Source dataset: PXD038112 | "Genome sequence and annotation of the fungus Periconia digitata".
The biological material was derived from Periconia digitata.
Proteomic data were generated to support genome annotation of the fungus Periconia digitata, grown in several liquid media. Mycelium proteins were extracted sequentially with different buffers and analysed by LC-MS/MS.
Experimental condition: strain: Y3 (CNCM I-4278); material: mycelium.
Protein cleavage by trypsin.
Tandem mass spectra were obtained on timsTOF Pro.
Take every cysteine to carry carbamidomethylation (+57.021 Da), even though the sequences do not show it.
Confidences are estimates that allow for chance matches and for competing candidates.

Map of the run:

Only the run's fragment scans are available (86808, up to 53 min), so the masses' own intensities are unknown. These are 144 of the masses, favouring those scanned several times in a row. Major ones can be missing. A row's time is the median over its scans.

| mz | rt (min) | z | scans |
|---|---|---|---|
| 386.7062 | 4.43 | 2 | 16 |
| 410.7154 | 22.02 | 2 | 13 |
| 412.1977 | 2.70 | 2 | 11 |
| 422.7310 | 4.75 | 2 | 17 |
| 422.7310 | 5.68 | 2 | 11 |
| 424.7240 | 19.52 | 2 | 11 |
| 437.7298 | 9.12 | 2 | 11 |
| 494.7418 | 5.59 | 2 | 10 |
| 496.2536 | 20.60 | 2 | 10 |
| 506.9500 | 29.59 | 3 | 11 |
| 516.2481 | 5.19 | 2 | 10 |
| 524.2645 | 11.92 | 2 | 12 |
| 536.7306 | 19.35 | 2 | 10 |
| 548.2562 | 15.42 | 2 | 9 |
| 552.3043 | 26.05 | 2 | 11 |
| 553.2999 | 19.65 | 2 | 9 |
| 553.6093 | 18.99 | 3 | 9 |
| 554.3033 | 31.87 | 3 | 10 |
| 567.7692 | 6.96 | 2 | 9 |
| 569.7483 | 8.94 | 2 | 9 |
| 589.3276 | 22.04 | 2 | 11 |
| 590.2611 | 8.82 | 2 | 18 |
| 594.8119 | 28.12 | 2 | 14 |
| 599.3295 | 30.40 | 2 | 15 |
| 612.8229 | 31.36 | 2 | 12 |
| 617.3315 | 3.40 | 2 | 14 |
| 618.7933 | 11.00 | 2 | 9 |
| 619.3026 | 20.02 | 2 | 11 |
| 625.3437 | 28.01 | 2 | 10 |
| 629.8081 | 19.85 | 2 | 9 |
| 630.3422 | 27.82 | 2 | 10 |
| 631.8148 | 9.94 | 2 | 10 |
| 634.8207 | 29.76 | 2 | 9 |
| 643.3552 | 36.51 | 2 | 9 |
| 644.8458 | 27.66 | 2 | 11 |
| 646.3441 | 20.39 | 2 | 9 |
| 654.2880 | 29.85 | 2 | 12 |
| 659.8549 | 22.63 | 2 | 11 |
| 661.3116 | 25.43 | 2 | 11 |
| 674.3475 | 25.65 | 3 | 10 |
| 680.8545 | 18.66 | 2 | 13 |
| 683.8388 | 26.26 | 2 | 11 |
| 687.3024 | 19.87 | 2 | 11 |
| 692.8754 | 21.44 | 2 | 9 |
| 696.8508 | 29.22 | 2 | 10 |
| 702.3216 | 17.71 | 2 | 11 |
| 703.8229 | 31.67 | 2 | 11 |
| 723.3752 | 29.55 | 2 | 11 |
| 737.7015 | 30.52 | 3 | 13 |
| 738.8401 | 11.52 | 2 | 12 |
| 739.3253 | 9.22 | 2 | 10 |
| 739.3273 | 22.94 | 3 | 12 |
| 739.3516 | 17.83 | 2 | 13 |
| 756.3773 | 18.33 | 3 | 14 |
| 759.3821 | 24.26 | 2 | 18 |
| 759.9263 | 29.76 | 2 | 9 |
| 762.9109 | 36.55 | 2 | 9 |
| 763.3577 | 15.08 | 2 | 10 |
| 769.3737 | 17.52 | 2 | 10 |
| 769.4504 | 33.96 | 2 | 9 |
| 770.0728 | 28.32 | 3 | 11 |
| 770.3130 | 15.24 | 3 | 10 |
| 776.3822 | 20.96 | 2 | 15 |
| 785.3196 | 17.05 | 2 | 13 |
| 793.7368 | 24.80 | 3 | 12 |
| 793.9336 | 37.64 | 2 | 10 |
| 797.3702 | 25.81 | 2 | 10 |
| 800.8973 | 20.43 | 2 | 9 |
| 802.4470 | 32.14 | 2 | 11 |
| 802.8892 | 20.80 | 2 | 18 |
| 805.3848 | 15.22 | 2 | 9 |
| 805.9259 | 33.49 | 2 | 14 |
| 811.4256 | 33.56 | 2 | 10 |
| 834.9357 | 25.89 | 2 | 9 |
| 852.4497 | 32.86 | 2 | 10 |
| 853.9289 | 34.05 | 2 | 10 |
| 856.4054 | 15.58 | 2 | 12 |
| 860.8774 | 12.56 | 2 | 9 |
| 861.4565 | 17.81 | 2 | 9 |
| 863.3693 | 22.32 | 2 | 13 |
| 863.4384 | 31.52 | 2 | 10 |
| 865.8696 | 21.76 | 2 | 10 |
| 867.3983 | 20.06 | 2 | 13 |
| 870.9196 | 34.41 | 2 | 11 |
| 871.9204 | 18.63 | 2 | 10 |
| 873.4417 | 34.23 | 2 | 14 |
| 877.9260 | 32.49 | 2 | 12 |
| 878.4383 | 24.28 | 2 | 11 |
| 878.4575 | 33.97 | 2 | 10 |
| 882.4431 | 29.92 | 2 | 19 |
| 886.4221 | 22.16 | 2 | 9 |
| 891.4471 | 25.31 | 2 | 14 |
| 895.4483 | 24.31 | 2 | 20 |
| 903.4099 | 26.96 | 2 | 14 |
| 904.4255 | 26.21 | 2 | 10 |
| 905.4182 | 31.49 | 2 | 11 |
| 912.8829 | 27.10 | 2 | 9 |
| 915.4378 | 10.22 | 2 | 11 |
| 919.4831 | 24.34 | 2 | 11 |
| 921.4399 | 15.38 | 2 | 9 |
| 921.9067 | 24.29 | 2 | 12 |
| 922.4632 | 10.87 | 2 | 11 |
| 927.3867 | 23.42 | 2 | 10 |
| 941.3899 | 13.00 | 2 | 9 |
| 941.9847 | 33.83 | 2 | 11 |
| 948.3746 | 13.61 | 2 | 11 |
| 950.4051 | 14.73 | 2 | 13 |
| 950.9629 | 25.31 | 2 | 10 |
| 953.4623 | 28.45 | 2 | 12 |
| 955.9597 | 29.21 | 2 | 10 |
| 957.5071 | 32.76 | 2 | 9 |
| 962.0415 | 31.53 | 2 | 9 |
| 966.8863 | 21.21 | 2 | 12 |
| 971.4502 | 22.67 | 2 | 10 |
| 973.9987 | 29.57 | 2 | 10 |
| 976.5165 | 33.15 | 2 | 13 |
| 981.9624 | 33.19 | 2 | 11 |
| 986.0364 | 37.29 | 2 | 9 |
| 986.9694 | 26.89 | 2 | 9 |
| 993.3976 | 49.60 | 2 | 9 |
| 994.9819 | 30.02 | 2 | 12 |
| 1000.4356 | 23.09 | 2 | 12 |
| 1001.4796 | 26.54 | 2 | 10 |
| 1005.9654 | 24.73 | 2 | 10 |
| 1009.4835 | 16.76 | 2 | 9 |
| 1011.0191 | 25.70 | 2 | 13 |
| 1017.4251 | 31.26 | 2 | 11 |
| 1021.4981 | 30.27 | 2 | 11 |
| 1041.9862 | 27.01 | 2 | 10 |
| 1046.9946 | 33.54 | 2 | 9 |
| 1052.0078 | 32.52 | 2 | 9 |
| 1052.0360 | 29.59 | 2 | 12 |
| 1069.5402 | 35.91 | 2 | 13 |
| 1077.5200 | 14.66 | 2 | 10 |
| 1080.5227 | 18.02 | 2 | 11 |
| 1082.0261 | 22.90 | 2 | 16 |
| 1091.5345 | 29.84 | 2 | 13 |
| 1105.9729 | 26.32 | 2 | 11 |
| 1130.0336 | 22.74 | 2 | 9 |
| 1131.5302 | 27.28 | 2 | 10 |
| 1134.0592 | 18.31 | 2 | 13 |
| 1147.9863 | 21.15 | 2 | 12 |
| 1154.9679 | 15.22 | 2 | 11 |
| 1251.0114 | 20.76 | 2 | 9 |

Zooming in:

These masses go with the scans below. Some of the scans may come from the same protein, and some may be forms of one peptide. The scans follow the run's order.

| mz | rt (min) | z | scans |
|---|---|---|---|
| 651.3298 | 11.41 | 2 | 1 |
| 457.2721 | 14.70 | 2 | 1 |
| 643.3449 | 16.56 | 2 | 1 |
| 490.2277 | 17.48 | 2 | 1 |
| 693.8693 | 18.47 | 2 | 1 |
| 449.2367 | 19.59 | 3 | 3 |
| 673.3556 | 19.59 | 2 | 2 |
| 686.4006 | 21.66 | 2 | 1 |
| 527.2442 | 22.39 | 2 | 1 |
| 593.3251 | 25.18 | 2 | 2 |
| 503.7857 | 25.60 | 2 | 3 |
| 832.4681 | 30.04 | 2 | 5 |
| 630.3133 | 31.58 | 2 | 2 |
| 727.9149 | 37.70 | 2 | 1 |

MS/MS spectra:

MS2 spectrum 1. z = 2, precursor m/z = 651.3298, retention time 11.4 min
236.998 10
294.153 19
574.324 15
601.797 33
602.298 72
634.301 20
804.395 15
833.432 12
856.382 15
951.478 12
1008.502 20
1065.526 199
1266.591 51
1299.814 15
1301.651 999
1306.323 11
Peak labels:
574.324 y(5)
951.478 y(8)
1008.502 y(9)
1065.526 y(10)
601.797 y(11)^2
294.153 b(3)
856.382 b(8)
1301.651 parent
Putative peptide: VHGGFETQGTLR (99%)
From: Enoyl reductase (ER) domain-containing protein (PDIGIT_LOCUS12543, A0A9W4UNU6)

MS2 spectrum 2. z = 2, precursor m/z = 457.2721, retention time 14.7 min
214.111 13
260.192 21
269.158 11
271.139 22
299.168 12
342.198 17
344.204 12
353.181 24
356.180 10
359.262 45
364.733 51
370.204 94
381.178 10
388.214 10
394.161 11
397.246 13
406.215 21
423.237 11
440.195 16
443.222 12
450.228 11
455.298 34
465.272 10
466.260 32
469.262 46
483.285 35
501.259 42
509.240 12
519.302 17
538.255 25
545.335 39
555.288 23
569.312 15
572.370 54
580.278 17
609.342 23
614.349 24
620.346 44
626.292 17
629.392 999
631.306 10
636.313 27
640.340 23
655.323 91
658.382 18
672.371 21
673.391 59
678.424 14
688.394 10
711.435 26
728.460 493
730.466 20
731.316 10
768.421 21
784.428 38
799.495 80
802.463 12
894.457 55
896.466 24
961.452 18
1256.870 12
Peak labels:
260.192 y(2)
359.262 y(3)
572.370 y(5)
629.392 y(6)
728.460 y(7)
364.733 y(7)^2
799.495 y(8)
555.288 b(7)
711.435 y(7)-17
538.255 b(7)-17
271.139 internal-VGN
370.204 internal-VGNV
Putative peptide: GGAVGNVVIK (99%)
From: Enoyl reductase (ER) domain-containing protein (PDIGIT_LOCUS12543, A0A9W4UNU6)

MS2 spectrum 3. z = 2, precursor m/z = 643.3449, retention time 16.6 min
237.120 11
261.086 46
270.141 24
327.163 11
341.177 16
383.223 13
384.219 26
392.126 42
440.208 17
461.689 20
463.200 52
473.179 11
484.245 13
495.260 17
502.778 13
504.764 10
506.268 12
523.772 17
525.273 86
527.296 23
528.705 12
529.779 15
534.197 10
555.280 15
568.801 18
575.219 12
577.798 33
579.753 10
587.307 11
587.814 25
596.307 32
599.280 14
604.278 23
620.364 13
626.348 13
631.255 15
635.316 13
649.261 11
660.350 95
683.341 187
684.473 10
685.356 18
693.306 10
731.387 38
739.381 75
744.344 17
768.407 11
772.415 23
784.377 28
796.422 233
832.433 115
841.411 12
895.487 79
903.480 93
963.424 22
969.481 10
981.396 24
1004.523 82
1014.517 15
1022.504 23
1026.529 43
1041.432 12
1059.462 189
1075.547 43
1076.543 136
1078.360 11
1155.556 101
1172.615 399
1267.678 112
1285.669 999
Peak labels:
660.350 y(6)
731.387 y(7)
832.433 y(8)
903.480 y(9)
1004.523 y(10)
1075.547 y(11)
1172.615 y(12)
383.223 b(4)
626.348 b(7)
529.779 y(11)-17^2
1155.556 y(12)-17
577.798 y(12)-18^2
270.141 internal-PAT
341.177 internal-PATA
Putative peptide: IPATATAPSSLEK (99%)
From: Enoyl reductase (ER) domain-containing protein (PDIGIT_LOCUS12543, A0A9W4UNU6)

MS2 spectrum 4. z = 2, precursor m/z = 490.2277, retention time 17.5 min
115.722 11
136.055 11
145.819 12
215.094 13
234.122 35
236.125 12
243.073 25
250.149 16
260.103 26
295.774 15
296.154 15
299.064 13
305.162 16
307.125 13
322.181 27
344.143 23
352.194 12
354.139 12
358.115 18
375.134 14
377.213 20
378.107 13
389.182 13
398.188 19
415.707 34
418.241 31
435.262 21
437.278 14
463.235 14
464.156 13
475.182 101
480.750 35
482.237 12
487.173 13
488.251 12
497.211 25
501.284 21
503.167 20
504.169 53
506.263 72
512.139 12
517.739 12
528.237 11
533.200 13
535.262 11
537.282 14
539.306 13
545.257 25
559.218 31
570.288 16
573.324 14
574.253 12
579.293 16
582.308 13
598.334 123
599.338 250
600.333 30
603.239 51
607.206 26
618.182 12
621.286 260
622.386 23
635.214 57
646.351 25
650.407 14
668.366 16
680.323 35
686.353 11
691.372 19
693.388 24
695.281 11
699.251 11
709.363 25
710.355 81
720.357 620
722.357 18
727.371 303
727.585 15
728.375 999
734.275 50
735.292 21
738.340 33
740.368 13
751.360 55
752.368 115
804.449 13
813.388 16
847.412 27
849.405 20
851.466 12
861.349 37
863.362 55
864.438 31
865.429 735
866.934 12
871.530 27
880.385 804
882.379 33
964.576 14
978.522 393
Peak labels:
377.213 y(3)
506.263 y(4)
621.286 y(5)
720.357 y(6)
880.385 y(7)
260.103 b(2)
603.239 b(5)
734.275 b(6)
488.251 y(4)-18
863.362 y(7)-17
344.143 internal-VDE
475.182 internal-VDEM
504.169 internal-CVDE
Putative peptide: VCVDEMVK (90%)
From: Enoyl reductase (ER) domain-containing protein (PDIGIT_LOCUS12543, A0A9W4UNU6)

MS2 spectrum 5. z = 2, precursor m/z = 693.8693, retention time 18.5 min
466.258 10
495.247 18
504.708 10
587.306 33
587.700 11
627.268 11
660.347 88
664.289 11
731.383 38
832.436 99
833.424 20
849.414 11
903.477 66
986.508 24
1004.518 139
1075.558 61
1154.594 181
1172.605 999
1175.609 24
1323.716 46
Compared with scan 3, the neutral mass is about 101.05 Da heavier. Shared peaks include scan 3's y(6), y(7), y(8), y(9), y(10), y(11) and y(12).
Peak labels:
660.347 y(6)
731.383 y(7)
832.436 y(8)
903.477 y(9)
1004.518 y(10)
1075.558 y(11)
1172.605 y(12)
986.508 y(10)-18
1154.594 y(12)-18
466.258 b(5)-18
Putative peptide: TIPATATAPSSLEK (99%)
From: Enoyl reductase (ER) domain-containing protein (PDIGIT_LOCUS12543, A0A9W4UNU6)

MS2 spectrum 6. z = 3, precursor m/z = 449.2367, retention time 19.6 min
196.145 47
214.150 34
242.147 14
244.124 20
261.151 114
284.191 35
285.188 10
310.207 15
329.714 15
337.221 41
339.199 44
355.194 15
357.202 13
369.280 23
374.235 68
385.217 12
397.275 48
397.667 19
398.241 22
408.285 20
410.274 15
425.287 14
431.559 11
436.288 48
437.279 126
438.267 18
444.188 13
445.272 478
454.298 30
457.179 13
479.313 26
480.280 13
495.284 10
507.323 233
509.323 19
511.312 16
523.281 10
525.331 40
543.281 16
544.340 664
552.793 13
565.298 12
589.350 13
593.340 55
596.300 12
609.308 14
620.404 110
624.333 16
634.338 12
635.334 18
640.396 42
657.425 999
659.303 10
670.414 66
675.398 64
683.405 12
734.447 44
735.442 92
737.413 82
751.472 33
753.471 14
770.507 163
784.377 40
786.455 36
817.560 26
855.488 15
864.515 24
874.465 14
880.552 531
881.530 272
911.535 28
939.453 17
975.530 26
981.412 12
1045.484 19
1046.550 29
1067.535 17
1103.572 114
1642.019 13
Peak labels:
624.333 y(5)
737.413 y(6)
874.465 y(7)
975.530 y(8)
1046.550 y(9)
1103.572 y(10)
609.308 b(6)
543.281 y(10)-18^2
Putative peptide: ELGATHLINYSK (90%)
From: Enoyl reductase (ER) domain-containing protein (PDIGIT_LOCUS12543, A0A9W4UNU6)
Probably mixed in: QIIVAINK (2+, m/z 449.78): b(2) 242.147, y(2) 261.151, y(3) 374.235, y(4) 445.272, b(4) 454.298, b(5) 525.331, y(5) 544.340, y(6) 657.425, y(7) 770.507

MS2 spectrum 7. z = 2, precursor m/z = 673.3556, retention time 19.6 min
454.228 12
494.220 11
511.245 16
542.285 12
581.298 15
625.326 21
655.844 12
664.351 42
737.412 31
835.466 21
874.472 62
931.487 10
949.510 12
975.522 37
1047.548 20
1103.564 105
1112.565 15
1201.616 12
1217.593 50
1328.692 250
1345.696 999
The same neutral mass as scan 6, in a different charge state and at about the same time. The peaks in common include that scan's y(6), y(7), y(8) and y(10).
Peak labels:
511.245 y(4)
737.412 y(6)
874.472 y(7)
975.522 y(8)
1103.564 y(10)
835.466 b(8)
949.510 b(9)
1112.565 b(10)
494.220 y(4)-17
454.228 b(5)-18
931.487 b(9)-18
664.351 parent-18^2
1345.696 parent
Putative peptide: ELGATHLINYSK (99%)
From: Enoyl reductase (ER) domain-containing protein (PDIGIT_LOCUS12543, A0A9W4UNU6)

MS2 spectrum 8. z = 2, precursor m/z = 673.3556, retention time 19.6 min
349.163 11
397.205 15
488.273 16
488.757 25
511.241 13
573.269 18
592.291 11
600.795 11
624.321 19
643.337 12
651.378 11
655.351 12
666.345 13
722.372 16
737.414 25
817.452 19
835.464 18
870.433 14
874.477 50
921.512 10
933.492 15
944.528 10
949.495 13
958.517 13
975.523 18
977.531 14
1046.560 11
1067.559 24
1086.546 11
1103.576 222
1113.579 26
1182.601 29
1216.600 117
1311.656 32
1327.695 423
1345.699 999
The same precursor as scan 7 and at about the same time. The peaks in common include scan 7's b(8), b(9), y(4), y(6), y(7), y(8) and y(10).
Peak labels:
397.205 y(3)
511.241 y(4)
624.321 y(5)
737.414 y(6)
874.477 y(7)
975.523 y(8)
488.273 y(8)^2
1046.560 y(9)
1103.576 y(10)
722.372 b(7)
835.464 b(8)
949.495 b(9)
958.517 y(8)-17
1086.546 y(10)-17
817.452 b(8)-18
1182.601 b(11)-17
921.512 a(9)
1345.699 parent
Putative peptide: ELGATHLINYSK (99%)
From: Enoyl reductase (ER) domain-containing protein (PDIGIT_LOCUS12543, A0A9W4UNU6)

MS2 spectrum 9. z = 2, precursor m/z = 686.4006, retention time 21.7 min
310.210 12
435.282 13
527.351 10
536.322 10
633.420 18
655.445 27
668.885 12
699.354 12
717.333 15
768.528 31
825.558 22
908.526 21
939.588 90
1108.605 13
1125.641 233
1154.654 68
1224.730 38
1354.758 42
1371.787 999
Peak labels:
527.351 y(5)
655.445 y(6)
768.528 y(7)
825.558 y(8)
939.588 y(9)
1125.641 y(11)
1224.730 y(12)
1154.654 b(11)
699.354 b(7)-18
1371.787 parent
310.210 internal-PLV
Putative peptide: FVGENGIKPLVAK (99%)
From: Enoyl reductase (ER) domain-containing protein (PDIGIT_LOCUS12543, A0A9W4UNU6)

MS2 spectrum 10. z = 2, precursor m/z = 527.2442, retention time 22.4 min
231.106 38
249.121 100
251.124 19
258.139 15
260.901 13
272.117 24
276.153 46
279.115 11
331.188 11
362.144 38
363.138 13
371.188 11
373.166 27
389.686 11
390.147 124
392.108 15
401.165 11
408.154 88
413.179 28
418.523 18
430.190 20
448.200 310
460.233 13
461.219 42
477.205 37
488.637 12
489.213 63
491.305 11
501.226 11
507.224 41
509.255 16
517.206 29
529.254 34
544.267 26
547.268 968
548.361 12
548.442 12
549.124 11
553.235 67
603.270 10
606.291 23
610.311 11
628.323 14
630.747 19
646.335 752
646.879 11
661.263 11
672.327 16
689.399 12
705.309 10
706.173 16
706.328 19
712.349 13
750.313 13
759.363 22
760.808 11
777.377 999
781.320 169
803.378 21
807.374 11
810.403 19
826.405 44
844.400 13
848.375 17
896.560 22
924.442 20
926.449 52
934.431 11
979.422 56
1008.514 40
Peak labels:
276.153 y(2)
448.200 y(4)
547.268 y(5)
646.335 y(6)
777.377 y(7)
924.442 y(8)
408.154 b(3)
507.224 b(4)
606.291 b(5)
373.166 y(3)-18
430.190 y(4)-18
529.254 y(5)-18
628.323 y(6)-18
759.363 y(7)-18
390.147 b(3)-18
489.213 b(4)-18
249.121 a(2)
279.115 internal-FM
371.188 internal-VVGD
401.165 internal-VGDE
Putative peptide: EFMVVGDEK (99%)
From: Enoyl reductase (ER) domain-containing protein (PDIGIT_LOCUS12543, A0A9W4UNU6)

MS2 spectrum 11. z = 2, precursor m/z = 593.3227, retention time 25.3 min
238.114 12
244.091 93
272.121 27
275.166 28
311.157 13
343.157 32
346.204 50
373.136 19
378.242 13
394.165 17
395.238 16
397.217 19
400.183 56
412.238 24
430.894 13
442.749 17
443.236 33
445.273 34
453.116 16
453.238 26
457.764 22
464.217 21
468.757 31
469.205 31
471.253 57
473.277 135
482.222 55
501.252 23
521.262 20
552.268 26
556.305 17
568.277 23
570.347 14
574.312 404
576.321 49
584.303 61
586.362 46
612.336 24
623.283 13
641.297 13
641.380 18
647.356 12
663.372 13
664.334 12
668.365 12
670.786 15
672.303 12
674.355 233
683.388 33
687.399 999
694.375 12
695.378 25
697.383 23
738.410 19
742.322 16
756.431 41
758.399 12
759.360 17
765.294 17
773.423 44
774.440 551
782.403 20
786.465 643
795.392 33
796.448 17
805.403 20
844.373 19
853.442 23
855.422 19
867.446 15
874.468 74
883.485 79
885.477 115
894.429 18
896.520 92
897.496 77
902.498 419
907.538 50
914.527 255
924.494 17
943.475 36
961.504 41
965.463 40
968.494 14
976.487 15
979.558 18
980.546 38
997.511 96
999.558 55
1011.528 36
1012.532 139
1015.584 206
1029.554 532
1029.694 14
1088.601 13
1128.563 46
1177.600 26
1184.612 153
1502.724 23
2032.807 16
Peak labels:
275.166 y(3)
346.204 y(4)
445.273 y(5)
574.312 y(6)
687.399 y(7)
786.465 y(8)
914.527 y(9)
457.764 y(9)^2
1029.554 y(10)
272.121 b(3)
400.183 b(4)
612.336 b(6)
968.494 b(10)
556.305 y(6)-18
896.520 y(9)-18
897.496 y(9)-17
1011.528 y(10)-18
1012.532 y(10)-17
482.222 b(5)-17
244.091 internal-DQ
343.157 internal-VDQ
Putative peptide: GVDQVIEVAGAK (99%)
From: Enoyl reductase (ER) domain-containing protein (PDIGIT_LOCUS12543, A0A9W4UNU6)

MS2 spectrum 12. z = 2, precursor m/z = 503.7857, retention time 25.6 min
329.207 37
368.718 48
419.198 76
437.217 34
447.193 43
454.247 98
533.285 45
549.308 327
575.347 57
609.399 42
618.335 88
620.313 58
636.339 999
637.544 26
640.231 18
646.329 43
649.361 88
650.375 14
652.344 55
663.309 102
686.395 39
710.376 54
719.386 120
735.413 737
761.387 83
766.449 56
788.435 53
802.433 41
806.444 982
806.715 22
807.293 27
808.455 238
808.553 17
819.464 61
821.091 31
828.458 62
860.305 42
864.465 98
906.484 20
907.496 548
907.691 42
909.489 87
Peak labels:
549.308 y(4)
636.339 y(5)
735.413 y(6)
806.444 y(7)
907.496 y(8)
454.247 y(8)^2
419.198 y(3)-17
618.335 y(5)-18
788.435 y(7)-18
Putative peptide: VTAVSLNFR (99%)
From: Enoyl reductase (ER) domain-containing protein (PDIGIT_LOCUS12543, A0A9W4UNU6)

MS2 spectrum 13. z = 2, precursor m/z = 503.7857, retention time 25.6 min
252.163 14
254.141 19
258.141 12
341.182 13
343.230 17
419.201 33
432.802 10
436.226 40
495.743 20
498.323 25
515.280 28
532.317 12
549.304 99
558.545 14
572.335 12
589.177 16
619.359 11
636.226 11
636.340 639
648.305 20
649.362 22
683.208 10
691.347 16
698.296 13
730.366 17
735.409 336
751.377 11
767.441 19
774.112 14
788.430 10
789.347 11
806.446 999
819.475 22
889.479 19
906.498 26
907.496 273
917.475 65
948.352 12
The same precursor as scan 12 and at about the same time. Recurring here: that scan's y(4), y(5), y(6), y(7) and y(8).
Peak labels:
436.226 y(3)
549.304 y(4)
636.340 y(5)
735.409 y(6)
806.446 y(7)
907.496 y(8)
419.201 y(3)-17
788.430 y(7)-18
889.479 y(8)-18
258.141 internal-AVS
Putative peptide: VTAVSLNFR (99%)
From: Enoyl reductase (ER) domain-containing protein (PDIGIT_LOCUS12543, A0A9W4UNU6)

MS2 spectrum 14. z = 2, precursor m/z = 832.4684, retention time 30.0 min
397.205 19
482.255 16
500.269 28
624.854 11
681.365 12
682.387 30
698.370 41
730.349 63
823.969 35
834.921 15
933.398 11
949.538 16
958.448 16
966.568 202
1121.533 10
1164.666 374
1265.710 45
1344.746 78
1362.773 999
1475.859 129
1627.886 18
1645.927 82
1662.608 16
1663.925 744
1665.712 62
Peak labels:
966.568 y(9)
1164.666 y(11)
1265.710 y(12)
1362.773 y(13)
1475.859 y(14)
500.269 b(5)
698.370 b(7)
949.538 y(9)-17
624.854 y(12)-17^2
1344.746 y(13)-18
482.255 b(5)-18
1663.925 parent
397.205 internal-PTPT
Putative peptide: STLPTPTPGPSQVLIR (90%)
From: Enoyl reductase (ER) domain-containing protein (PDIGIT_LOCUS12543, A0A9W4UNU6)

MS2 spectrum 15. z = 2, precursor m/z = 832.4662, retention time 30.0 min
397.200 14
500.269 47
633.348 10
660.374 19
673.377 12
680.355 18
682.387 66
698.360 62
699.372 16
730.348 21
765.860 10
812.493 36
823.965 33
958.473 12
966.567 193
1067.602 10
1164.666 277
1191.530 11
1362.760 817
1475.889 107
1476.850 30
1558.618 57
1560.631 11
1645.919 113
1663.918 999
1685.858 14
Same precursor as scan 14 and at about the same time. Recurring here: that scan's b(5), b(7), y(9), y(11) and y(13).
Peak labels:
812.493 y(7)
966.567 y(9)
1067.602 y(10)
1164.666 y(11)
1362.760 y(13)
500.269 b(5)
698.360 b(7)
673.377 y(13)-17^2
680.355 b(7)-18
823.965 parent-17^2
1663.918 parent
Putative peptide: STLPTPTPGPSQVLIR (90%)
From: Enoyl reductase (ER) domain-containing protein (PDIGIT_LOCUS12543, A0A9W4UNU6)

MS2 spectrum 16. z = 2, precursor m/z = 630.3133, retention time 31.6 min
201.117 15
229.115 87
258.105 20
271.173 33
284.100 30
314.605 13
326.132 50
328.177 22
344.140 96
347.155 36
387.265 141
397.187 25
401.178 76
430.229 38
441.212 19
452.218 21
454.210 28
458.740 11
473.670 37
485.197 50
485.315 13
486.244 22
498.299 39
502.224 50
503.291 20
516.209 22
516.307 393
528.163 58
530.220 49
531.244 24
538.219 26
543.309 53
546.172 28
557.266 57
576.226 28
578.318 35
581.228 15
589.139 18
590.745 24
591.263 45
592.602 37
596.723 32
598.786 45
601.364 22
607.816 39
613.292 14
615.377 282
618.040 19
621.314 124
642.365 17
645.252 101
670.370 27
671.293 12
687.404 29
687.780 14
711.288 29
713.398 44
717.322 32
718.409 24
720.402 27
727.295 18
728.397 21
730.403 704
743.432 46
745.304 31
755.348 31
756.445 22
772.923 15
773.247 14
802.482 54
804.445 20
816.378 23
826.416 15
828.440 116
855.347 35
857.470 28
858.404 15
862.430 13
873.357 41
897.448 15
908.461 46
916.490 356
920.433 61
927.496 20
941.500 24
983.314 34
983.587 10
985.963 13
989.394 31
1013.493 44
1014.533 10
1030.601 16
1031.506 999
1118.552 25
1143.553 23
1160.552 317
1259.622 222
Peak labels:
387.265 y(3)
516.307 y(4)
615.377 y(5)
730.403 y(6)
916.490 y(7)
458.740 y(7)^2
1031.506 y(8)
1160.552 y(9)
229.115 b(2)
344.140 b(3)
530.220 b(4)
645.252 b(5)
873.357 b(7)
271.173 y(2)-17
498.299 y(4)-18
1013.493 y(8)-18
1143.553 y(9)-17
326.132 b(3)-18
855.347 b(7)-18
502.224 a(4)
621.314 parent-18^2
1259.622 parent
401.178 internal-WDV
Putative peptide: VEDWDVEVLR (99%)
From: Enoyl reductase (ER) domain-containing protein (PDIGIT_LOCUS12543, A0A9W4UNU6)

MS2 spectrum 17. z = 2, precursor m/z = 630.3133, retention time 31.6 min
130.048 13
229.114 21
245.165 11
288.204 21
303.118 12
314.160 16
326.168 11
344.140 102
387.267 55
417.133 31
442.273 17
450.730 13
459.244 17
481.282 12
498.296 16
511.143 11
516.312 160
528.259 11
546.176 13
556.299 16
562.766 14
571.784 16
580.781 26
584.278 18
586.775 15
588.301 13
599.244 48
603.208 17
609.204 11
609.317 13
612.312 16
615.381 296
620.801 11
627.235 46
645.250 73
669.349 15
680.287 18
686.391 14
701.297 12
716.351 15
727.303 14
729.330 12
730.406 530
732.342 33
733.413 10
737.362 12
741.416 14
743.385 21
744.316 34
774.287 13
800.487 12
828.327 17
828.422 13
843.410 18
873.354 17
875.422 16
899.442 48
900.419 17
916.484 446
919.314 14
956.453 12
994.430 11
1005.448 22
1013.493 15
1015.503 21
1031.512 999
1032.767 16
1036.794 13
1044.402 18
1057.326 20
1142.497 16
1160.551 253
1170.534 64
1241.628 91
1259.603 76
The same precursor as scan 16 and at about the same time. The peaks in common include scan 16's b(7), y(3), y(4), y(5), y(6), y(7), y(8) and y(9).
Peak labels:
288.204 y(2)
387.267 y(3)
516.312 y(4)
615.381 y(5)
730.406 y(6)
916.484 y(7)
1031.512 y(8)
1160.551 y(9)
580.781 y(9)^2
229.114 b(2)
344.140 b(3)
645.250 b(5)
744.316 b(6)
873.354 b(7)
498.296 y(4)-18
1013.493 y(8)-18
627.235 b(5)-18
Putative peptide: VEDWDVEVLR (99%)
From: Enoyl reductase (ER) domain-containing protein (PDIGIT_LOCUS12543, A0A9W4UNU6)

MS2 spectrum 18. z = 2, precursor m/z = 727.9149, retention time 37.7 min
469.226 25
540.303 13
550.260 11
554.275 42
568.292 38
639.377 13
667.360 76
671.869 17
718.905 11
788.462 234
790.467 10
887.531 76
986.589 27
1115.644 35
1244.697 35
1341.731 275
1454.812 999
Peak labels:
788.462 y(8)
887.531 y(9)
986.589 y(10)
1115.644 y(11)
1244.697 y(12)
1341.731 y(13)
469.226 b(4)
568.292 b(5)
667.360 b(6)
540.303 a(5)
718.905 parent-18^2
1454.812 parent
554.275 internal-PEEVV
Putative peptide: LPEEVVPAVLFGGK (90%)
From: Enoyl reductase (ER) domain-containing protein (PDIGIT_LOCUS12543, A0A9W4UNU6)

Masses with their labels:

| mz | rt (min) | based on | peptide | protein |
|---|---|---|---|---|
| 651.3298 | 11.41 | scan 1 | VHGGFETQGTLR | Enoyl reductase (ER) domain-containing protein (A0A9W4UNU6) |
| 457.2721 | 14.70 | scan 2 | GGAVGNVVIK | Enoyl reductase (ER) domain-containing protein (A0A9W4UNU6) |
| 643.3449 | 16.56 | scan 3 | IPATATAPSSLEK | Enoyl reductase (ER) domain-containing protein (A0A9W4UNU6) |
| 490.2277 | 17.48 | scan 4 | VCVDEMVK | Enoyl reductase (ER) domain-containing protein (A0A9W4UNU6) |
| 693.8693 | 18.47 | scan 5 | TIPATATAPSSLEK | Enoyl reductase (ER) domain-containing protein (A0A9W4UNU6) |
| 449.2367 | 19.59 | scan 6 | ELGATHLINYSK | Enoyl reductase (ER) domain-containing protein (A0A9W4UNU6) |
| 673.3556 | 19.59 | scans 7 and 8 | ELGATHLINYSK | Enoyl reductase (ER) domain-containing protein (A0A9W4UNU6) |
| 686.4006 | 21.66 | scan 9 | FVGENGIKPLVAK | Enoyl reductase (ER) domain-containing protein (A0A9W4UNU6) |
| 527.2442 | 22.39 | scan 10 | EFMVVGDEK | Enoyl reductase (ER) domain-containing protein (A0A9W4UNU6) |
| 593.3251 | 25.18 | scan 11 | GVDQVIEVAGAK | Enoyl reductase (ER) domain-containing protein (A0A9W4UNU6) |
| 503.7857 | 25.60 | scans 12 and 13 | VTAVSLNFR | Enoyl reductase (ER) domain-containing protein (A0A9W4UNU6) |
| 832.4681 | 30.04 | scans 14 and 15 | STLPTPTPGPSQVLIR | Enoyl reductase (ER) domain-containing protein (A0A9W4UNU6) |
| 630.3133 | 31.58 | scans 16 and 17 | VEDWDVEVLR | Enoyl reductase (ER) domain-containing protein (A0A9W4UNU6) |
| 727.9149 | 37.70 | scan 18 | LPEEVVPAVLFGGK | Enoyl reductase (ER) domain-containing protein (A0A9W4UNU6) |

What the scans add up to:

- Scans 1, 2, 3, 4, 5, 6, 7, 8, 9, 10, 11, 12, 13, 14, 15, 16, 17 and 18: 13 peptides of Enoyl reductase (ER) domain-containing protein (PDIGIT_LOCUS12543, A0A9W4UNU6). These scans cover residues 12-50, 116-136, 233-254, 260-271, 298-311, 322-342 and 359-368 of its 370 residues.